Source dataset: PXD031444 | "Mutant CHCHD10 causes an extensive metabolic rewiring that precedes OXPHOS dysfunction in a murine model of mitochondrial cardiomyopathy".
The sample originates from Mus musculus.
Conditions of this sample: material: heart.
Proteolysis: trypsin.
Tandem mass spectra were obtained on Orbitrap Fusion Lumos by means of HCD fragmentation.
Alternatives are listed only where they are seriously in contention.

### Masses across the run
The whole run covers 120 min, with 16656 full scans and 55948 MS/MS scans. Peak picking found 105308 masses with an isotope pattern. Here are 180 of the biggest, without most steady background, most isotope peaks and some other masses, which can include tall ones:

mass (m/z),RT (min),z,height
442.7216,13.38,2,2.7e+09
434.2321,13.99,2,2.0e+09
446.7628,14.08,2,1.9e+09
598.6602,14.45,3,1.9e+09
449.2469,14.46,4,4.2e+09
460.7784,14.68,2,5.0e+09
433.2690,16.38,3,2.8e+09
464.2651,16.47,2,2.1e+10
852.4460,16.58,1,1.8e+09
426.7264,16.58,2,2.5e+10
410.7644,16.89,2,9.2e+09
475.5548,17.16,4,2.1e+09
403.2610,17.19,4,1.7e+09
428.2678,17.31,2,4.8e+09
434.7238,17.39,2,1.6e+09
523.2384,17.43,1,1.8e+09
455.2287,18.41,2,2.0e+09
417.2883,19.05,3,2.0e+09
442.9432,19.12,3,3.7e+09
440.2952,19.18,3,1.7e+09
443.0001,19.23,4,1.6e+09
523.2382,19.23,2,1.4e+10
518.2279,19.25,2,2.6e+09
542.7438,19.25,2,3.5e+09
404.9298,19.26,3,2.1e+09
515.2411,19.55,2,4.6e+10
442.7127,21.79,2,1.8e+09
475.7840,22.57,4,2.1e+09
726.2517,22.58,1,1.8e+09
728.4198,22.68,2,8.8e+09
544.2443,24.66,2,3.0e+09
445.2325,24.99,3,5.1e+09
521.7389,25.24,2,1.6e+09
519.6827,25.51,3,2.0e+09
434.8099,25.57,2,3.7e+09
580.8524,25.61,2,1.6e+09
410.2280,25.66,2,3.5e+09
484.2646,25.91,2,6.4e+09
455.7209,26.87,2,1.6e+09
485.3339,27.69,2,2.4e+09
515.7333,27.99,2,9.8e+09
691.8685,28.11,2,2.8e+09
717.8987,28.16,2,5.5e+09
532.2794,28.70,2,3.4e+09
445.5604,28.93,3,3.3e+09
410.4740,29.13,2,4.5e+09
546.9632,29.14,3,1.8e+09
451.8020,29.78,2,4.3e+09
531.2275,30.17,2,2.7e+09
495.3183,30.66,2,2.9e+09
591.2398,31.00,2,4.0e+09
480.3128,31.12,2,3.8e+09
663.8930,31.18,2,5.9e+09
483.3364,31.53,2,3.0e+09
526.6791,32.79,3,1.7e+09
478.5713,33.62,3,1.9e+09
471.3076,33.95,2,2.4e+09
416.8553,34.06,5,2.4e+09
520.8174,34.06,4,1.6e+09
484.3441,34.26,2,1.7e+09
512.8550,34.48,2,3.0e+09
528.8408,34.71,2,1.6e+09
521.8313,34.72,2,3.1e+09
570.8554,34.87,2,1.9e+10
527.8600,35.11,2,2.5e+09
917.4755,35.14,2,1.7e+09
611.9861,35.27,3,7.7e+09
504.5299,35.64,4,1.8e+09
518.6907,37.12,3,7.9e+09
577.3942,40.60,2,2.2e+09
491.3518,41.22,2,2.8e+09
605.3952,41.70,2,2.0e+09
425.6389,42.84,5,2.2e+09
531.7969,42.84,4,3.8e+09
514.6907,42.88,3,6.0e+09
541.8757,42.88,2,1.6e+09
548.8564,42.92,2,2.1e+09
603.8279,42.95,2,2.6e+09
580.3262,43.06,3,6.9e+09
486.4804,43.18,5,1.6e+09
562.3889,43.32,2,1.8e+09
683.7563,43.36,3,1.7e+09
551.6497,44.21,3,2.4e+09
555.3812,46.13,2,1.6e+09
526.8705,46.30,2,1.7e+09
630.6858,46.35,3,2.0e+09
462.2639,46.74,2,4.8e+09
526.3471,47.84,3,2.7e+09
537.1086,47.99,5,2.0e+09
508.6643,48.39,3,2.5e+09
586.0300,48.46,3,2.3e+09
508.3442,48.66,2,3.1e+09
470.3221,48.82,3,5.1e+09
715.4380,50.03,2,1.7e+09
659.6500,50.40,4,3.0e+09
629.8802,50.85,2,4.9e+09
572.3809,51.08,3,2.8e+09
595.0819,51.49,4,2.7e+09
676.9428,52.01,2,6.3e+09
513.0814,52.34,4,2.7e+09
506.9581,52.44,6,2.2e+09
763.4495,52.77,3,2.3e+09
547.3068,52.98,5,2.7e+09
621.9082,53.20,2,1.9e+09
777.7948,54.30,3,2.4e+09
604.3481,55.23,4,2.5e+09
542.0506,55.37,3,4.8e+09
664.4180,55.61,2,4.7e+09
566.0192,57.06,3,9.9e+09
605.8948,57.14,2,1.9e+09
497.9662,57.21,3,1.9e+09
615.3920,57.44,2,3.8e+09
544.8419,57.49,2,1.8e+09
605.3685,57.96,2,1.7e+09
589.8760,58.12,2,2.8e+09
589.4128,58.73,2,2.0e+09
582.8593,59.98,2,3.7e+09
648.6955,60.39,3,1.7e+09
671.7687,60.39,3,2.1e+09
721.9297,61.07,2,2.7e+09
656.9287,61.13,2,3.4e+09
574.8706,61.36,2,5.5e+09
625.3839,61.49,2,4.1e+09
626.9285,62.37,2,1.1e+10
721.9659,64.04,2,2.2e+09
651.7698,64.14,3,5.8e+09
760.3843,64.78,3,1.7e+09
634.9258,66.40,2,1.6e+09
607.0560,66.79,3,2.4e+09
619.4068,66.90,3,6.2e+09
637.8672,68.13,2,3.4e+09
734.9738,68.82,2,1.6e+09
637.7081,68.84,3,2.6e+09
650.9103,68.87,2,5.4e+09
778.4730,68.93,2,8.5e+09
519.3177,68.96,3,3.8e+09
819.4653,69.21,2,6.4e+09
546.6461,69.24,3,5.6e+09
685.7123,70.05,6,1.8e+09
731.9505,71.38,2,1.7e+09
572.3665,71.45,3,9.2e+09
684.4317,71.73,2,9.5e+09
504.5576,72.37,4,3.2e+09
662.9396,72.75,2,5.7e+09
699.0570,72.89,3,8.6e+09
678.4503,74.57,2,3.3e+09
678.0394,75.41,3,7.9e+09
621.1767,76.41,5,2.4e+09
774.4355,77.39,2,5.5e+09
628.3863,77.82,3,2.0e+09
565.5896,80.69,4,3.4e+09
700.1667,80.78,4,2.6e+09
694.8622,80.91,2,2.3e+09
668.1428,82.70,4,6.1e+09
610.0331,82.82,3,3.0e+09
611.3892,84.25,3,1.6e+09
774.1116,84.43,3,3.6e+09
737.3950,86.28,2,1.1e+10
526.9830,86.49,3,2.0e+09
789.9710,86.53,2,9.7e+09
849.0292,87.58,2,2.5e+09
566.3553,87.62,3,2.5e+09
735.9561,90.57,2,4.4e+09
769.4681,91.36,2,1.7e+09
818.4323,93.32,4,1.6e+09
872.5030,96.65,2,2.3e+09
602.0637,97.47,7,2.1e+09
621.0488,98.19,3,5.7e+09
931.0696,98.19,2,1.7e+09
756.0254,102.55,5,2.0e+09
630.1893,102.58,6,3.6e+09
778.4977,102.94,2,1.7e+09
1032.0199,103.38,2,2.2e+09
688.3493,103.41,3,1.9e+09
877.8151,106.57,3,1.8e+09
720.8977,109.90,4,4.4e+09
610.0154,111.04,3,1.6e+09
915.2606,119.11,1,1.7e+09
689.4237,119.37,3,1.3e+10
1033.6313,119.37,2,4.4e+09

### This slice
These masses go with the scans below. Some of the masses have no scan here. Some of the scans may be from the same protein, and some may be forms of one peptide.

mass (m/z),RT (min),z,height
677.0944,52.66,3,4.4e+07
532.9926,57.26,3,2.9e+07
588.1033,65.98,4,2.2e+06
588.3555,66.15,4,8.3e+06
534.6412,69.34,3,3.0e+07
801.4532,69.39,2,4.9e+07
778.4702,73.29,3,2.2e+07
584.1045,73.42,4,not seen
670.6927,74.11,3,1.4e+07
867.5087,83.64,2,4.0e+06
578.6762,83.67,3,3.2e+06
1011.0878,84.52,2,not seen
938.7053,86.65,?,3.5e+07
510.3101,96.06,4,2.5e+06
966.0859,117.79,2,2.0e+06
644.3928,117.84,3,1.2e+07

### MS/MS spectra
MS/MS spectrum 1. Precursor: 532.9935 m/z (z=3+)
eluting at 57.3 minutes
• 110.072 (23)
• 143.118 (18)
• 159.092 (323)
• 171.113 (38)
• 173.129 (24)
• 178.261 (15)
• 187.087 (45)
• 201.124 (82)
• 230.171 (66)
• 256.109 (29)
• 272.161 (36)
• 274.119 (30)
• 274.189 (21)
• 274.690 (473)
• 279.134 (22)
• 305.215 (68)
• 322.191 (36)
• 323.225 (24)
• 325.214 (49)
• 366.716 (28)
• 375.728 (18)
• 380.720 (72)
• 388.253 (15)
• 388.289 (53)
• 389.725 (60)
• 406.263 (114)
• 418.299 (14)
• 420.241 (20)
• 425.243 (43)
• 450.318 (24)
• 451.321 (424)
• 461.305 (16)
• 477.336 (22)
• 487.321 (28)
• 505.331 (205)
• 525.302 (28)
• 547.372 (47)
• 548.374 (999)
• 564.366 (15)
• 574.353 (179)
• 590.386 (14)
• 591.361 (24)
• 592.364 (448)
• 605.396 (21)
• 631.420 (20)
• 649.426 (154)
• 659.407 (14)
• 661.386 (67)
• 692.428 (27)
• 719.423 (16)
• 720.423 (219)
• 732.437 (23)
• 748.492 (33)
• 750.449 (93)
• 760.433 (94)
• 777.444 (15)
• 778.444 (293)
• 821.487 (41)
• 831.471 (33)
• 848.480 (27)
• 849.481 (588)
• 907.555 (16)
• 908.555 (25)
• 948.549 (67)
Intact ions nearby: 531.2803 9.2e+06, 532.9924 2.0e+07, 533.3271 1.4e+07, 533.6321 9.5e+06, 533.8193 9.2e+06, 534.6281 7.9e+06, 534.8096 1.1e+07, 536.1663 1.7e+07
Peak labels:
- 548.374: y2
- 849.481: b5
- 274.690: y2^2+
- 592.364: b3
- 451.321: y1
- 159.092: imm(W)
- 778.444: b4
- 505.331: b2
- 574.353: b3-18
- 649.426: y3
- 406.263: b1
- 760.433: b4-18
- 750.449: a4
- 201.124: internal VT
- 305.215: tag ion
- 948.549: b6
- 325.214: y3^2+
- 821.487: a5
- 171.113: internal AV
- 272.161: internal AVT
- 748.492: y4
- 831.471: b5-18
- 274.119: internal SW
- 256.109: internal SW-18
- 487.321: b2-18
- 173.129: internal VT-28
- 477.336: a2
- 143.118: internal AV-28
- 564.366: a3
Suggested sequence: (tmtpro)-TVSWAVTPK(tmtpro) - 99%

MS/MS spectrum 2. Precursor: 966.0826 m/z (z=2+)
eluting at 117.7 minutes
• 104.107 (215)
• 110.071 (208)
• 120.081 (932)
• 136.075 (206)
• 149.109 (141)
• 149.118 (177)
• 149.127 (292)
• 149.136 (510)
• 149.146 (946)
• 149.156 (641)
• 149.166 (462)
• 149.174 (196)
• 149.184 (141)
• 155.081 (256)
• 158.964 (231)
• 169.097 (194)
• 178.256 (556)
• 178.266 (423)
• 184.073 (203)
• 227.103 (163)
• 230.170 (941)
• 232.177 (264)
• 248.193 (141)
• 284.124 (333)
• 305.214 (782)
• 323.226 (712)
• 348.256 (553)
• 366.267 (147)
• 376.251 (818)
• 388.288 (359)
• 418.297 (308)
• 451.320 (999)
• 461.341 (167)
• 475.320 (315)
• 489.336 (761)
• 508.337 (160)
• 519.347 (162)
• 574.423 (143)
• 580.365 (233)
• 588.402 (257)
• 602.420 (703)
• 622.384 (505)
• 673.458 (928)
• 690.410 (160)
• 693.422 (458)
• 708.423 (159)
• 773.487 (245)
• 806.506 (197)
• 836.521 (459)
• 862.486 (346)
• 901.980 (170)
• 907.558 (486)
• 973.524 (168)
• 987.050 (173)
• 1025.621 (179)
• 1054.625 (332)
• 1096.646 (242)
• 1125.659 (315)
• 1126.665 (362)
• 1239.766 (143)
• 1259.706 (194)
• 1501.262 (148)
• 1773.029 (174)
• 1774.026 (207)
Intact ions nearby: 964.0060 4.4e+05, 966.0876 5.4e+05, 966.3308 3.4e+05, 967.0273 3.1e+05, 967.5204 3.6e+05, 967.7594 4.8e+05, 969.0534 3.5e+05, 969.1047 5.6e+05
Peak labels:
- 451.320: y1
- 120.081: imm(F)
- 673.458: b4
- 376.251: b1
- 305.214: tag ion
- 489.336: b2
- 602.420: b3
- 348.256: a1
- 622.384: y3
- 907.558: b6
- 836.521: b5
- 693.422: y4
- 1126.665: b8 M+1
- 1054.625: b7
- 1125.659: b8
- 136.075: imm(Y)
- 806.506: y5
- 461.341: a2
- 574.423: a3
Suggested sequence: (tmtpro)-ALLAYAFALAGNK(tmtpro) - 99%

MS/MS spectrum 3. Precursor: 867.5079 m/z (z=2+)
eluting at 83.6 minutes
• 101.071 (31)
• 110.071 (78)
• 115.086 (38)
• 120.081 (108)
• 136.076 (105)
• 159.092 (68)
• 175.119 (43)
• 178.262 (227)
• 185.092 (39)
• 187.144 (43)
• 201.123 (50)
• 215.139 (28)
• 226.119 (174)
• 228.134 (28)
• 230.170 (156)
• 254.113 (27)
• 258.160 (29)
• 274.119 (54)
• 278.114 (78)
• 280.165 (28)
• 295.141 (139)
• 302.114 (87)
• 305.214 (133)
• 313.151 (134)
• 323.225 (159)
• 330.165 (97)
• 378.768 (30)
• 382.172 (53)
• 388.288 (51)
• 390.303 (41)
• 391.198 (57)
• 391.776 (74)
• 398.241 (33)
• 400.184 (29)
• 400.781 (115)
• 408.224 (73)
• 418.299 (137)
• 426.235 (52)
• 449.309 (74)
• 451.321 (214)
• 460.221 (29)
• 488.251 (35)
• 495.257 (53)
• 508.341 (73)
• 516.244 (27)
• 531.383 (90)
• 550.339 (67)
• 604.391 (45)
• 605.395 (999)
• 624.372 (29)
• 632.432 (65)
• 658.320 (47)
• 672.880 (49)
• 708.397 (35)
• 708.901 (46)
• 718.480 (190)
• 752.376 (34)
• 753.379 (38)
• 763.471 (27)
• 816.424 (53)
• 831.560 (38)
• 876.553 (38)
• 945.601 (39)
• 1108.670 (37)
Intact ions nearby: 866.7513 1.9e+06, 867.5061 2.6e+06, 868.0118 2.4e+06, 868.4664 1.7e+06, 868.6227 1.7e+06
Peak labels:
- 605.395: y3
- 451.321: y1
- 718.480: y4
- 295.141: internal SPQ-18
- 313.151: internal SPQ
- 305.214: tag ion
- 136.076: imm(Y)
- 408.224: b4-18
- 508.341: y2
- 391.198: internal IYN
- 495.257: b5-18
- 426.235: b4
- 201.123: b2
- 945.601: y6
- 831.560: y5
- 1108.670: y7
- 398.241: a4
- 101.071: imm(Q)
- 400.184: internal SPQS
- 280.165: b3-18
Suggested sequence: LSPQSIYNLLPGK(tmtpro) - 99%

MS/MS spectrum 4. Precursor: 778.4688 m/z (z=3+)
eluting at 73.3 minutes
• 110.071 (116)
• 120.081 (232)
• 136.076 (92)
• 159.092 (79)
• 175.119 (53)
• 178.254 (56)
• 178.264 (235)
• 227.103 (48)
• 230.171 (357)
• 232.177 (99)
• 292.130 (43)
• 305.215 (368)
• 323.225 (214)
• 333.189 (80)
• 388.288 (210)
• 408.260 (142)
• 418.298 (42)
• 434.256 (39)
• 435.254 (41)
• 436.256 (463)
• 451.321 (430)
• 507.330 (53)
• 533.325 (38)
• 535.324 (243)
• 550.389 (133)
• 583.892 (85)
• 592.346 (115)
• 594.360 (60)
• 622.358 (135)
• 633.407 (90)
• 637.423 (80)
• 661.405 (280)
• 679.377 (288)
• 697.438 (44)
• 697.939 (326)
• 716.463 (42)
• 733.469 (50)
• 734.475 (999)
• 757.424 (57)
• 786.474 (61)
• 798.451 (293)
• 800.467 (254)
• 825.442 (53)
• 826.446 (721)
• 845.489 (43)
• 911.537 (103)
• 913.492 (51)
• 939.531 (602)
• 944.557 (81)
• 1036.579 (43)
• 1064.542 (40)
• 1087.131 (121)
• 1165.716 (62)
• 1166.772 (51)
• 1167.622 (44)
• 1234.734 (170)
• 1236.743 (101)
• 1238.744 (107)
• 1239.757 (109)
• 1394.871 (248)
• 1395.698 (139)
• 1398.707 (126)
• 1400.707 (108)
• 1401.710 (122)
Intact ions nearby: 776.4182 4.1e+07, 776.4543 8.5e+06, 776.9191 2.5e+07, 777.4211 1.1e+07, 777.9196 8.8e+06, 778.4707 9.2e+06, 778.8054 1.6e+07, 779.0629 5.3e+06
Peak labels:
- 734.475: y4
- 826.446: b5
- 939.531: b6
- 436.256: b1
- 451.321: y1
- 305.215: tag ion
- 697.939: y7^2+
- 798.451: a5
- 679.377: b4
- 661.405: internal PMK(tmtpro)
- 800.467: b9^2+
- 1394.871: y7
- 535.324: b2
- 120.081: imm(F)
- 408.260: a1
- 622.358: b3
- 550.389: y2
- 911.537: a6
- 583.892: y5^2+
- 944.557: internal PMK(tmtpro)PSV
- 637.423: y3
- 594.360: a3
- 507.330: a2
- 1166.772: y5
- 1167.622: b8
- 292.130: internal SGF
- 845.489: internal PMK(tmtpro)PS
- 1036.579: b7
- 716.463: y4-18
Suggested sequence: (tmtpro)-MVSGFIPMK(tmtpro)PSVK(tmtpro) - 99%

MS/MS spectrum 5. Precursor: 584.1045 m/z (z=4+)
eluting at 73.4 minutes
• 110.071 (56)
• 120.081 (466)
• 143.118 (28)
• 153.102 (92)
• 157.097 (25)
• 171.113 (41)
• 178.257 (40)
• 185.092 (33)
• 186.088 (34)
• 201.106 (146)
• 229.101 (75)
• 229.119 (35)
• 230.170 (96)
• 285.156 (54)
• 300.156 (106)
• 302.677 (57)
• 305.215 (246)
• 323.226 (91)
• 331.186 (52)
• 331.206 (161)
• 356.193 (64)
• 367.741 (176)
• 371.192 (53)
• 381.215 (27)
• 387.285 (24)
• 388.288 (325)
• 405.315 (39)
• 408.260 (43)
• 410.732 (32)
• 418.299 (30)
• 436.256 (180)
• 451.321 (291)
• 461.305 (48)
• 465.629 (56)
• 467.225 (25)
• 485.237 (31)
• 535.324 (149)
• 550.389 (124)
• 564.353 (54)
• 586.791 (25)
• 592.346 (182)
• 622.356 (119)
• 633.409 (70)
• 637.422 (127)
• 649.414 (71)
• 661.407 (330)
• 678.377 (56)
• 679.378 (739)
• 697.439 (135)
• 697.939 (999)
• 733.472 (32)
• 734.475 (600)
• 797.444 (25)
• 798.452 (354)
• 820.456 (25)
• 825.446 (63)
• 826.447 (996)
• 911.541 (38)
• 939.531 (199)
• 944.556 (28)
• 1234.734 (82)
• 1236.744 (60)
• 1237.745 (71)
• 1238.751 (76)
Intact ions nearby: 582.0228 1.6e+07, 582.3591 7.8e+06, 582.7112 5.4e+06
The same neutral mass as scan 4, in a different charge state and at about the same time. Shared peaks include that scan's b4, b5, b6, y1, y2, y3, y4 and y7^2+.
Peak labels:
- 697.939: y7^2+
- 826.447: b5
- 679.378: b4
- 734.475: y4
- 120.081: imm(F)
- 798.452: a5
- 661.407: internal PMK(tmtpro)
- 451.321: y1
- 305.215: tag ion
- 939.531: b6
- 436.256: b1
- 367.741: y4^2+
- 535.324: b2
- 201.106: internal PM-28
- 637.422: y3
- 550.389: y2
- 622.356: b3
- 229.101: internal PM
- 649.414: y6^2+
- 465.629: y7^3+
- 564.353: internal MK(tmtpro)
- 408.260: a1
- 911.541: a6
- 185.092: internal PS
- 944.556: internal PMK(tmtpro)PSV
- 157.097: internal PS-28
Suggested sequence: (tmtpro)-MVSGFIPMK(tmtpro)PSVK(tmtpro) - 99%

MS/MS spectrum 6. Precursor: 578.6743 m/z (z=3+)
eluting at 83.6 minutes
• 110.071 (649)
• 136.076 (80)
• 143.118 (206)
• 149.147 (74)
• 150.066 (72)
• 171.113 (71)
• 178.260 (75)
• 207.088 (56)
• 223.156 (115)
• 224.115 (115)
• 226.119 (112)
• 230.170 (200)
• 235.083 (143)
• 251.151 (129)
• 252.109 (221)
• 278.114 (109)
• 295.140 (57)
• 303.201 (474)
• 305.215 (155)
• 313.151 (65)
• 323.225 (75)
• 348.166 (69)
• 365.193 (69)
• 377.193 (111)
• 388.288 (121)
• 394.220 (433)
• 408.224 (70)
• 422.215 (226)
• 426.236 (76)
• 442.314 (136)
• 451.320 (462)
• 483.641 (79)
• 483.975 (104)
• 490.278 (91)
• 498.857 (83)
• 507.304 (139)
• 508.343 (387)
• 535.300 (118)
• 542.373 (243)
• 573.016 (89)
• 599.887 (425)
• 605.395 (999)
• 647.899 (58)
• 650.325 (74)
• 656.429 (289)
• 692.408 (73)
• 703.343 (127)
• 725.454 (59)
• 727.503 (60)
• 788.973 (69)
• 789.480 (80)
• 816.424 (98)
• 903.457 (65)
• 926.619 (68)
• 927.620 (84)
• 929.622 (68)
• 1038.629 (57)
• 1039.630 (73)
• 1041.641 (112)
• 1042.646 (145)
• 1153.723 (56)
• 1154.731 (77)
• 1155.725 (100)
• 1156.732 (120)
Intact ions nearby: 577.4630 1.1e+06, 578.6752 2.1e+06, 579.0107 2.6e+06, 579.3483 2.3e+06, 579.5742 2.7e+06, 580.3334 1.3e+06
Same neutral mass as scan 3, in a different charge state and at about the same time. The peaks in common include scan 3's b4, y1, y2 and y3.
Peak labels:
- 605.395: y3
- 303.201: y3^2+
- 451.320: y1
- 508.343: y2
- 305.215: tag ion
- 703.343: internal PQSIYN
- 136.076: imm(Y)
- 426.236: b4
- 408.224: b4-18
- 313.151: internal SPQ
- 903.457: b8
- 295.140: internal SPQ-18
Suggested sequence: LSPQSIYNLLPGK(tmtpro) - 65%

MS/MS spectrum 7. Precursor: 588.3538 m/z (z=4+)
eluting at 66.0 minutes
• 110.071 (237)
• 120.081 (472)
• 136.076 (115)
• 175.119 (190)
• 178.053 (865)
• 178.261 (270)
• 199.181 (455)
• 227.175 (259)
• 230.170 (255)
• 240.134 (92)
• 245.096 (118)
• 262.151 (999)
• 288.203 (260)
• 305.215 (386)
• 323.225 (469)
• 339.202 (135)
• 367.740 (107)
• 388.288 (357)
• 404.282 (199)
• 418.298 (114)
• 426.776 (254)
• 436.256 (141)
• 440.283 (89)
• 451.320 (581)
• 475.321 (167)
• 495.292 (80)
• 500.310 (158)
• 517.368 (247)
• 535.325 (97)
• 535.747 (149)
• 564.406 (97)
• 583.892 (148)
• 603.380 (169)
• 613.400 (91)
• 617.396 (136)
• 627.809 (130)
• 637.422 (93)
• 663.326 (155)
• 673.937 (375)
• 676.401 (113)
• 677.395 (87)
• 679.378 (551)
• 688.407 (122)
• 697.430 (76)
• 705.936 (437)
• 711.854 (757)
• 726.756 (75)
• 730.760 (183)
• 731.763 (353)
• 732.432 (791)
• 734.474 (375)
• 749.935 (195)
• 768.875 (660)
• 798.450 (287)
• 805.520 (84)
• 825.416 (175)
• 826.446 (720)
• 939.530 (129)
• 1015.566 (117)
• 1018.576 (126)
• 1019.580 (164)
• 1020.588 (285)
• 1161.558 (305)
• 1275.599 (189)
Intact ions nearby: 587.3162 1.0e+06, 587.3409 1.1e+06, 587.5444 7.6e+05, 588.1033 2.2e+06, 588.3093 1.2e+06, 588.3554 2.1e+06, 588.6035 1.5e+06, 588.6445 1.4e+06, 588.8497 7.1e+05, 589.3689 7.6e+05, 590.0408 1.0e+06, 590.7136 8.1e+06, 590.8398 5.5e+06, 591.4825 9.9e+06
Peak labels:
- 826.446: b5
- 451.320: y1
- 679.378: b4
- 120.081: imm(F)
- 705.936: y7^2+
- 305.215: tag ion
- 673.937: y7-64^2+
- 734.474: y4
- 798.450: a5
- 1019.580: b7-18 M+1
- 583.892: y5^2+
- 436.256: b1
- 617.396: internal K(tmtpro)PS
- 939.530: b6
- 1018.576: b7-18
- 367.740: y4^2+
- 535.325: b2
- 637.422: y3
- 677.395: internal PM(ox)K(tmtpro)
- 697.430: y7-17^2+
Suggested sequence: (tmtpro)-MVSGFIPM(ox)K(tmtpro)PSVK(tmtpro) selected as M+1 - 90%; alternatively (tmtpro)-MVSGFIP(ox)MK(tmtpro)PSVK(tmtpro) selected as M+1 - 10%
The doubt is over which residue is modified.

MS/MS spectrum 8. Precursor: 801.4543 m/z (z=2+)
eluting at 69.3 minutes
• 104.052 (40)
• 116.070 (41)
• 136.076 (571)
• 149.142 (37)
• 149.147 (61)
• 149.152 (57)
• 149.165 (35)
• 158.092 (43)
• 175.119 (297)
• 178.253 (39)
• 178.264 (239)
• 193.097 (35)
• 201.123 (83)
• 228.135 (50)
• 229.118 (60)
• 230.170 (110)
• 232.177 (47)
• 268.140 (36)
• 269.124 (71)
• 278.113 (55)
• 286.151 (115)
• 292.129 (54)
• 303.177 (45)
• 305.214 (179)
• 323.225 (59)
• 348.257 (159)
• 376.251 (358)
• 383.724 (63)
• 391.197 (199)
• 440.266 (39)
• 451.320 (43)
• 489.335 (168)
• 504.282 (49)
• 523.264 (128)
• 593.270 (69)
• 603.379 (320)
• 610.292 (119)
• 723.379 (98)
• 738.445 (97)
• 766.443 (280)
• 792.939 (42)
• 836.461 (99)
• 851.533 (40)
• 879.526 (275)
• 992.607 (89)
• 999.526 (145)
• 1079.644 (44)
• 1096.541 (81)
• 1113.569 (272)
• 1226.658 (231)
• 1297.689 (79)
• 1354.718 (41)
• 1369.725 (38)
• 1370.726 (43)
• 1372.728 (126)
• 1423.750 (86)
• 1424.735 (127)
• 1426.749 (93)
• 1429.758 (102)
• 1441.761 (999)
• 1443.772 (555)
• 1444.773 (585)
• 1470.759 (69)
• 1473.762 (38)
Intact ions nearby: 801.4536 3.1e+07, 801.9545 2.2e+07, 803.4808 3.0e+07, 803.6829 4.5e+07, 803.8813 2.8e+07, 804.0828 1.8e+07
Peak labels:
- 136.076: imm(Y)
- 376.251: b1
- 603.379: b3
- 175.119: y1
- 766.443: b4
- 879.526: b5
- 1113.569: y9
- 1226.658: y10
- 391.197: internal INY
- 305.214: tag ion
- 489.335: b2
- 348.257: a1
- 999.526: y8
- 523.264: y4
- 610.292: y5
- 286.151: y2-17
- 836.461: y7
- 723.379: y6
- 738.445: a4
- 992.607: b6
- 201.123: internal IS
- 1096.541: y9-17
- 593.270: y5-17
- 278.113: internal NY
- 292.129: internal YQ
- 228.135: internal IN
- 504.282: internal INYL
- 303.177: y2
- 1079.644: b7
- 158.092: y1-17
- 792.939: prec-17^2+
- 851.533: a5
Suggested sequence: (tmtpro)-AINYLISGYQR - 99%

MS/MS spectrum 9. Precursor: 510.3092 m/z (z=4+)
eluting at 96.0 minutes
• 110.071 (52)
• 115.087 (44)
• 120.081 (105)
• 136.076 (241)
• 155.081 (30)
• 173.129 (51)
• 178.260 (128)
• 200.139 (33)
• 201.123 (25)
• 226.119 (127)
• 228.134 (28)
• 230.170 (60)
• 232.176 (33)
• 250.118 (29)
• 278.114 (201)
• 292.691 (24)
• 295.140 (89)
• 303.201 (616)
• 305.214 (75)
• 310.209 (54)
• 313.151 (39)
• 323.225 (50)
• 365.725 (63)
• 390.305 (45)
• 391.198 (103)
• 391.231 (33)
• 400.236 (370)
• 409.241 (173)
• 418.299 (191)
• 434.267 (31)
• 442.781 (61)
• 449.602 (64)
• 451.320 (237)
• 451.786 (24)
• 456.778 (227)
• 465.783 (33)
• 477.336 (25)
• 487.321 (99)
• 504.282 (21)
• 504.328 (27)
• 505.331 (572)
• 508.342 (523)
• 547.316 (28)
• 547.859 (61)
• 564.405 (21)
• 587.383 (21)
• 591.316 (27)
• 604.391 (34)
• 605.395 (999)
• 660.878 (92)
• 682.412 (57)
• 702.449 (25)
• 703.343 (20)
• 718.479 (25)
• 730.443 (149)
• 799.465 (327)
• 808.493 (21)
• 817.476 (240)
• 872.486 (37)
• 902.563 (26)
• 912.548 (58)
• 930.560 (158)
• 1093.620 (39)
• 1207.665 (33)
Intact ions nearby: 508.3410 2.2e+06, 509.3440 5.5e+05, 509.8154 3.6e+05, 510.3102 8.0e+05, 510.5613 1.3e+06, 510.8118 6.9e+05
Compared with scan 3, this peptide measures about 304.21 Da heavier. Shared peaks include that scan's y1, y2, y3 and y4. Shifted by that mass: that scan's b2 to 505.331, b4 to 730.443.
Peak labels:
- 605.395: y3
- 303.201: y3^2+
- 505.331: b2
- 508.342: y2
- 799.465: b5-18
- 136.076: imm(Y)
- 817.476: b5
- 451.320: y1
- 278.114: internal YN
- 418.299: b1
- 930.560: b6
- 730.443: b4
- 226.119: internal PQ
- 391.198: internal IYN
- 487.321: b2-18
- 295.140: internal SPQ-18
- 305.214: tag ion
- 912.548: b6-18
- 173.129: internal SI-28
- 390.305: a1
- 313.151: internal SPQ
- 1093.620: b7
- 1207.665: b8
- 200.139: internal NL-28
- 155.081: internal PG
- 250.118: internal YN-28
- 228.134: internal NL
- 902.563: a6
- 201.123: internal SI
- 718.479: y4
- 477.336: a2
- 702.449: a4
- 587.383: y3-18
- 504.282: internal IYNL
- 703.343: internal PQSIYN
Suggested sequence: (tmtpro)-LSPQSIYNLLPGK(tmtpro) - 99%

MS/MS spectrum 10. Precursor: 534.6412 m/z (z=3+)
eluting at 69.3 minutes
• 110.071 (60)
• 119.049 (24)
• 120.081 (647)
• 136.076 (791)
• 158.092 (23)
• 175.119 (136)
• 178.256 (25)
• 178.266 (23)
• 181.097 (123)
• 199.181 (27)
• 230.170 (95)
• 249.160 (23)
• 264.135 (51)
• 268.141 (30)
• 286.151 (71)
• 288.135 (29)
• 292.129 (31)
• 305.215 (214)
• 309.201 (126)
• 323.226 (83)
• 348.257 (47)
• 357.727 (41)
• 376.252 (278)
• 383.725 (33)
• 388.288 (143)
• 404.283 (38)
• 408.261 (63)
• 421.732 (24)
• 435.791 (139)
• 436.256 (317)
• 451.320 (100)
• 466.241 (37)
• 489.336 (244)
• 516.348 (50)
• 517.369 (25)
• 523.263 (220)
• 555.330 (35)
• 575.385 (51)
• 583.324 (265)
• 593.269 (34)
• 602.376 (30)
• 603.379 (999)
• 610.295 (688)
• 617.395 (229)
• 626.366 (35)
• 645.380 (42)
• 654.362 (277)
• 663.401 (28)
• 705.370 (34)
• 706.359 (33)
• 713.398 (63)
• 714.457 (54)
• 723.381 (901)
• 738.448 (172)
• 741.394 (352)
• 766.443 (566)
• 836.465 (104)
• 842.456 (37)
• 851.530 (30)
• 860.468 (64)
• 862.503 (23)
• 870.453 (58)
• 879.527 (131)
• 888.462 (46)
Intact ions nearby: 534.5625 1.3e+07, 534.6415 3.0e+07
Same neutral mass as scan 8, at another charge and at about the same time. The peaks in common include scan 8's b3, b4, b5, y1, y4, y5, y6 and y7.
Peak labels:
- 603.379: b3
- 723.381: y6
- 136.076: imm(Y)
- 610.295: y5
- 766.443: b4
- 376.252: b1
- 489.336: b2
- 523.263: y4
- 305.215: tag ion
- 738.448: a4
- 175.119: y1
- 879.527: b5
- 836.465: y7
- 286.151: y2-17
- 264.135: internal YQ-28
- 575.385: a3
- 348.257: a1
- 466.241: y3
- 593.269: y5-17
- 705.370: y6-18
- 706.359: y6-17
- 292.129: internal YQ
- 851.530: a5
- 158.092: y1-17
- 862.503: b5-17
Suggested sequence: (tmtpro)-AINYLISGYQR - 90%

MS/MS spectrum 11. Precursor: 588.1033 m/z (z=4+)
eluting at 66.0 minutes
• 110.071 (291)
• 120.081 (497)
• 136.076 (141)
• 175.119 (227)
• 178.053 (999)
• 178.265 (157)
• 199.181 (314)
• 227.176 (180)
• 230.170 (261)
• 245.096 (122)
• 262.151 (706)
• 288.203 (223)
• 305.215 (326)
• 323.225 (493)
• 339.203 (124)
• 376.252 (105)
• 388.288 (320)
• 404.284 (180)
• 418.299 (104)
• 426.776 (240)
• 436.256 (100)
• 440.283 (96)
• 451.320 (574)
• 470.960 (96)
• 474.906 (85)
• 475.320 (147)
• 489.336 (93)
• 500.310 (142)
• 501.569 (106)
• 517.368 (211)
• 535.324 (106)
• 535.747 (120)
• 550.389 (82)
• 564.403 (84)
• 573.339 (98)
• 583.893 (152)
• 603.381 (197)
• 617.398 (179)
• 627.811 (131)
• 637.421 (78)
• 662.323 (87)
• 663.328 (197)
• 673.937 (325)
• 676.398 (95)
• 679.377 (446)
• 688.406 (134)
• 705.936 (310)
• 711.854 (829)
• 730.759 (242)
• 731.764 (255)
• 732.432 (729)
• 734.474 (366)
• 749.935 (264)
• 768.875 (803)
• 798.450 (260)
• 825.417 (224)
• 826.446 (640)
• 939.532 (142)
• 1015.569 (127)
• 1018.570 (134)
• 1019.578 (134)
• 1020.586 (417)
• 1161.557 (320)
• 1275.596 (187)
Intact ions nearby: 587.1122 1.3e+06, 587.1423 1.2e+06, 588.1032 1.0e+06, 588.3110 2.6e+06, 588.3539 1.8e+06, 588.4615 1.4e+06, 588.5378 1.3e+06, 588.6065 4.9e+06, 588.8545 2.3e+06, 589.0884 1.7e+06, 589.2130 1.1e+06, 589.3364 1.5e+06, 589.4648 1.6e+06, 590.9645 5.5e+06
Compared with scan 5, the neutral mass is about 16.00 Da heavier. The peaks in common include scan 5's b2, b4, b5, b6, y1, y2, y3 and y4. Shifted by that mass, divided by the ion's charge: scan 5's y7^2+ to 705.936, y7^3+ to 470.960.
Peak labels:
- 826.446: b5
- 451.320: y1
- 120.081: imm(F)
- 679.377: b4
- 734.474: y4
- 305.215: tag ion
- 673.937: y7-64^2+
- 705.936: y7^2+
- 798.450: a5
- 617.398: internal K(tmtpro)PS
- 583.893: y5^2+
- 939.532: b6
- 1019.578: b7-18 M+1
- 1018.570: b7-18
- 535.324: b2
- 436.256: b1
- 470.960: y7^3+
- 550.389: y2
- 637.421: y3
Suggested sequence: (tmtpro)-MVSGFIPM(ox)K(tmtpro)PSVK(tmtpro) - 99%

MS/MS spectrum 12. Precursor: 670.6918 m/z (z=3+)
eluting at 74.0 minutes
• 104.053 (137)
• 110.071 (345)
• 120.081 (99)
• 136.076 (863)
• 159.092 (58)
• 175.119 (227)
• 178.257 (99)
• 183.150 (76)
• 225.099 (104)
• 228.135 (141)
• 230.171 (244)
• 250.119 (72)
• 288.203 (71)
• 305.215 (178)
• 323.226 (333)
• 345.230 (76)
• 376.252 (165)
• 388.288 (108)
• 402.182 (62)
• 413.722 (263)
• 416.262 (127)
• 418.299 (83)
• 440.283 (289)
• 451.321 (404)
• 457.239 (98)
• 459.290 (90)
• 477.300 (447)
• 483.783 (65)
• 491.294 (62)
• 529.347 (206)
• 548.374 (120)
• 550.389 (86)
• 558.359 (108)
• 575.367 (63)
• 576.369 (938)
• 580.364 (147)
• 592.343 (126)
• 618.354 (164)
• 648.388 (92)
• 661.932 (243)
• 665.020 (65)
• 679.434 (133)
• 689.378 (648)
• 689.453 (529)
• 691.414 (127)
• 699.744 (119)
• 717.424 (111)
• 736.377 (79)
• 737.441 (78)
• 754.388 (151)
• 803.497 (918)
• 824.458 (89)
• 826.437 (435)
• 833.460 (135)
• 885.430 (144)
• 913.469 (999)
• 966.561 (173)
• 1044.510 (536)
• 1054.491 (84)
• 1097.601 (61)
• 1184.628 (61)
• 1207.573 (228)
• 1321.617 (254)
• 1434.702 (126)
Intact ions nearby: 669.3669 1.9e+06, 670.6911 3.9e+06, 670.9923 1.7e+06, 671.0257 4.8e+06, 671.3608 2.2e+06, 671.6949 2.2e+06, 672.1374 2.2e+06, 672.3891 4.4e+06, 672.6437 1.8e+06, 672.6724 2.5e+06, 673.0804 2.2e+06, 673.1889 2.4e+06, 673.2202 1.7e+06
Peak labels:
- 913.469: y7
- 576.369: b3
- 803.497: b5
- 136.076: imm(Y)
- 689.378: y5
- 1044.510: y8
- 689.453: b4
- 477.300: b2
- 826.437: y6
- 110.071: imm(H)
- 413.722: y6^2+
- 1321.617: y10
- 1207.573: y9
- 175.119: y1
- 529.347: y4
- 305.215: tag ion
- 966.561: b6
- 376.252: b1
- 228.135: internal LN
- 104.053: imm(M)
- 416.262: y3
- 1434.702: y11
- 548.374: a3
- 558.359: b3-18
- 225.099: internal SH
- 457.239: y7^2+
- 459.290: b2-18
- 288.203: y2
- 665.020: prec-17^3+
- 402.182: internal C(cam)IQ
- 1184.628: b8
- 1097.601: b7
Suggested sequence: (tmtpro)-ATVLNYMSHC(cam)IQIR - 99%

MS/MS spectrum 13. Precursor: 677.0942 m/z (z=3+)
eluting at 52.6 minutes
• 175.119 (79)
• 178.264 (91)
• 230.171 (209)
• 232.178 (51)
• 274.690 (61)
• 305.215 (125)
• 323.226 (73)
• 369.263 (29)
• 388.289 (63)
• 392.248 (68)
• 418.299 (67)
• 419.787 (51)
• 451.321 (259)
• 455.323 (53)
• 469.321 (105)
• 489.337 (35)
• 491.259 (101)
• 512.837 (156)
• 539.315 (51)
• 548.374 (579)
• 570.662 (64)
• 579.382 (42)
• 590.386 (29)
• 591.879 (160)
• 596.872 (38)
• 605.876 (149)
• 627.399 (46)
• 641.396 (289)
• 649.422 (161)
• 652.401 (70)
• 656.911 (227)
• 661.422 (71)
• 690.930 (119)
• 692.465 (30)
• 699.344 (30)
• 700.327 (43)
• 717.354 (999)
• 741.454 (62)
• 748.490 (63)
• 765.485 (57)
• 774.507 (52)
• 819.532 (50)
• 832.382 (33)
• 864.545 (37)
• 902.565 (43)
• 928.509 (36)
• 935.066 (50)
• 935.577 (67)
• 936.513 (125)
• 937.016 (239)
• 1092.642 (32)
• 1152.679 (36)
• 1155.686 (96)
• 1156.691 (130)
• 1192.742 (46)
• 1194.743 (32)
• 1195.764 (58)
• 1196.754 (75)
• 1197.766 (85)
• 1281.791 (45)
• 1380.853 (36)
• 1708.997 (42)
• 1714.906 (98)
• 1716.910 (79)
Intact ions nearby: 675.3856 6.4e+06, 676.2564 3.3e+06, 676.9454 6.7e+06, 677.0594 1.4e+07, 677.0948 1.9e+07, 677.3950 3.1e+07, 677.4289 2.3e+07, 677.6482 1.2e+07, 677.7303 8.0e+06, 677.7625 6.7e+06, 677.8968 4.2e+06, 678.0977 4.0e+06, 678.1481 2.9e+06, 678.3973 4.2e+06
Relative to scan 1, the neutral mass is about 432.30 Da heavier. The peaks in common include scan 1's y1, y2, y2^2+, y3 and y4. Moved by the same mass: that scan's b5 to 1281.791 (b6 here), b6 to 1380.853 (b7 here).
Peak labels:
- 548.374: y2
- 641.396: b6^2+
- 451.321: y1
- 649.422: y3
- 512.837: b4^2+
- 605.876: b5^2+
- 305.215: tag ion
- 690.930: b7^2+
- 469.321: b3^2+
- 748.490: y4
- 741.454: b8^2+
- 274.690: y2^2+
- 419.787: b2^2+
- 819.532: y5
- 1192.742: b5-18
- 1281.791: b6
- 596.872: b5-18^2+
- 1380.853: b7
- 1092.642: y7
- 369.263: b1^2+
Suggested sequence: (tmtpro)-K(tmtpro)TVSWAVTPK(tmtpro) - 99%
Probable co-eluting peptide: (tmtpro)-LATALQK(tmtpro) (2+), giving b2 489.337, y2 579.382, b3 590.386, b4 661.422, y3 692.465, b5 774.507, y5 864.545, b6 902.565

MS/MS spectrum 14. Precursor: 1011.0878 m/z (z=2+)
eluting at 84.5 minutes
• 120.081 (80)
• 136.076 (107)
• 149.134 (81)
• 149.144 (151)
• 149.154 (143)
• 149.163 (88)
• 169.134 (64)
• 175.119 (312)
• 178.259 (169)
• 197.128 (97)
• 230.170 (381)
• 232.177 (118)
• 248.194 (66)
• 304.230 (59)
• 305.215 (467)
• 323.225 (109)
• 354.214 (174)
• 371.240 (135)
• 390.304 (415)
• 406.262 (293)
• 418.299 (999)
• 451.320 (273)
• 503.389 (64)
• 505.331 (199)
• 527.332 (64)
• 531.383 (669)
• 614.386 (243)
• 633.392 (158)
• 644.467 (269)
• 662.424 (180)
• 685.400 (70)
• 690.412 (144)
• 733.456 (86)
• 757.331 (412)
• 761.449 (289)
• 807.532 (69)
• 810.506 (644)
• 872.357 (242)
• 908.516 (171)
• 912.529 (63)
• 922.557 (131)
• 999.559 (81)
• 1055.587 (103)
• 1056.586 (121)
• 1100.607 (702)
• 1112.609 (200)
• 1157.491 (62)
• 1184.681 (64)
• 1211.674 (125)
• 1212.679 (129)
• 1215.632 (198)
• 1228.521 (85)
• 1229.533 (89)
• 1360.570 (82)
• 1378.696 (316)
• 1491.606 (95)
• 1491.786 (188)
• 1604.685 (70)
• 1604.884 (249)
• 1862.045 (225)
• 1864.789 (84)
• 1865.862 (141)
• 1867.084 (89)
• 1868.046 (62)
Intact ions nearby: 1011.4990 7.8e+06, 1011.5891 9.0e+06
Peak labels:
- 810.506: y4
- 305.215: tag ion
- 406.262: b1
- 761.449: b5
- 451.320: y1
- 614.386: y2
- 1112.609: b8
- 505.331: b2
- 908.516: b6
- 633.392: b3
- 690.412: b4
- 1212.679: b9 M+1
- 1211.674: b9
- 1056.586: b7 M+1
- 136.076: imm(Y)
- 1055.587: b7
- 733.456: a5
- 120.081: imm(F)
Suggested sequence: (tmtpro)-TVQGAFFGVPVYK(tmtpro) - 99%

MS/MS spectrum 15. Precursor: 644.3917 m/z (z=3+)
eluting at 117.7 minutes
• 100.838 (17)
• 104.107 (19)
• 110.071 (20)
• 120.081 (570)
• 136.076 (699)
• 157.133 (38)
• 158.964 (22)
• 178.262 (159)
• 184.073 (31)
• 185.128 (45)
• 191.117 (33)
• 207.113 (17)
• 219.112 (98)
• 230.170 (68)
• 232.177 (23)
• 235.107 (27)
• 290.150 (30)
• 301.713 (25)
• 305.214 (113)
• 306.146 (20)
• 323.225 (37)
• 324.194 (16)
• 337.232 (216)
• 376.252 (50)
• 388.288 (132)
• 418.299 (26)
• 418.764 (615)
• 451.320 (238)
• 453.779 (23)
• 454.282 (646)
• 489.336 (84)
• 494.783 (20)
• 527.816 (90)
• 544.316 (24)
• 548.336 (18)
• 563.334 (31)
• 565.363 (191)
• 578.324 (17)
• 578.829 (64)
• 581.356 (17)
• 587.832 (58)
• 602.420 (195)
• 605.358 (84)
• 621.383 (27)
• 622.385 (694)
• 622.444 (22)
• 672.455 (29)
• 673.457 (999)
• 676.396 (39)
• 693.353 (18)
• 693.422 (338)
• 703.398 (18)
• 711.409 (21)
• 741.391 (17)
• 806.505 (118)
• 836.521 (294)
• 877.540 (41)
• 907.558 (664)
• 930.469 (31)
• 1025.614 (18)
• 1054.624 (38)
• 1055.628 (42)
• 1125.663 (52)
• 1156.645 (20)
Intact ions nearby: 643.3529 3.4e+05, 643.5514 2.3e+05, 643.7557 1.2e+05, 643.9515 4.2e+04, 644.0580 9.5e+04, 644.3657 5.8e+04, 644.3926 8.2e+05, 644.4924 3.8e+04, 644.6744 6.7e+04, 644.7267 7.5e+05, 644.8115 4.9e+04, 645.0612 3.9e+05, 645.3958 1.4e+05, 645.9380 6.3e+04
Same neutral mass as scan 2, in a different charge state and at about the same time. The peaks in common include scan 2's b5, b6, b7, b8, y1, y3, y4 and y5.
Peak labels:
- 673.457: b4
- 136.076: imm(Y)
- 622.385: y3
- 907.558: b6
- 120.081: imm(F)
- 693.422: y4
- 836.521: b5
- 451.320: y1
- 602.420: b3
- 565.363: y2
- 806.505: y5
- 305.214: tag ion
- 219.112: internal AF
- 605.358: y3-17
- 489.336: b2
- 1125.663: b8
- 376.252: b1
- 185.128: internal LA
- 1055.628: b7 M+1
- 877.540: y6
- 676.396: y4-17
- 157.133: internal LA-28
- 1054.624: b7
- 191.117: internal AF-28
- 290.150: internal AFA
- 235.107: internal AY
- 306.146: internal AYA
- 207.113: internal AY-28
Suggested sequence: (tmtpro)-ALLAYAFALAGNK(tmtpro) - 99%

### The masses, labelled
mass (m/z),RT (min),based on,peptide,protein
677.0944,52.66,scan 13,(tmtpro)-K(tmtpro)TVSWAVTPK(tmtpro),Pzp
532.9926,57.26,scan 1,(tmtpro)-TVSWAVTPK(tmtpro),Pzp
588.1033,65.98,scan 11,(tmtpro)-MVSGFIPM(ox)K(tmtpro)PSVK(tmtpro),Pzp
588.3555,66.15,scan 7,(tmtpro)-MVSGFIPM(ox)K(tmtpro)PSVK(tmtpro) selected as M+1 (site uncertain),Pzp
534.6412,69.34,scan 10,(tmtpro)-AINYLISGYQR,Pzp
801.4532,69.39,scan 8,(tmtpro)-AINYLISGYQR,Pzp
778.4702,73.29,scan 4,(tmtpro)-MVSGFIPMK(tmtpro)PSVK(tmtpro),Pzp
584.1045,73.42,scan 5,(tmtpro)-MVSGFIPMK(tmtpro)PSVK(tmtpro),Pzp
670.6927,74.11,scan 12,(tmtpro)-ATVLNYMSHC(cam)IQIR,Pzp
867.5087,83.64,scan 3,LSPQSIYNLLPGK(tmtpro),Pzp
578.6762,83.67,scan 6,LSPQSIYNLLPGK(tmtpro) (uncertain),"Pzp, if the peptide is right"
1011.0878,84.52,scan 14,(tmtpro)-TVQGAFFGVPVYK(tmtpro),Pzp
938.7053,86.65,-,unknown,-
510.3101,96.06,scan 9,(tmtpro)-LSPQSIYNLLPGK(tmtpro),Pzp
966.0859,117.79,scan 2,(tmtpro)-ALLAYAFALAGNK(tmtpro),Pzp
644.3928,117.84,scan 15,(tmtpro)-ALLAYAFALAGNK(tmtpro),Pzp

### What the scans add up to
- Scans 1, 2, 3, 4, 5, 7, 8, 9, 10, 11, 12, 13, 14 and 15: 8 peptides of Pregnancy zone protein (Pzp, Q61838). These scans cover residues 612-637, 824-837, 866-875, 1016-1026, 1160-1172 and 1404-1416 of its 1495 residues. Scan 6 may belong here too.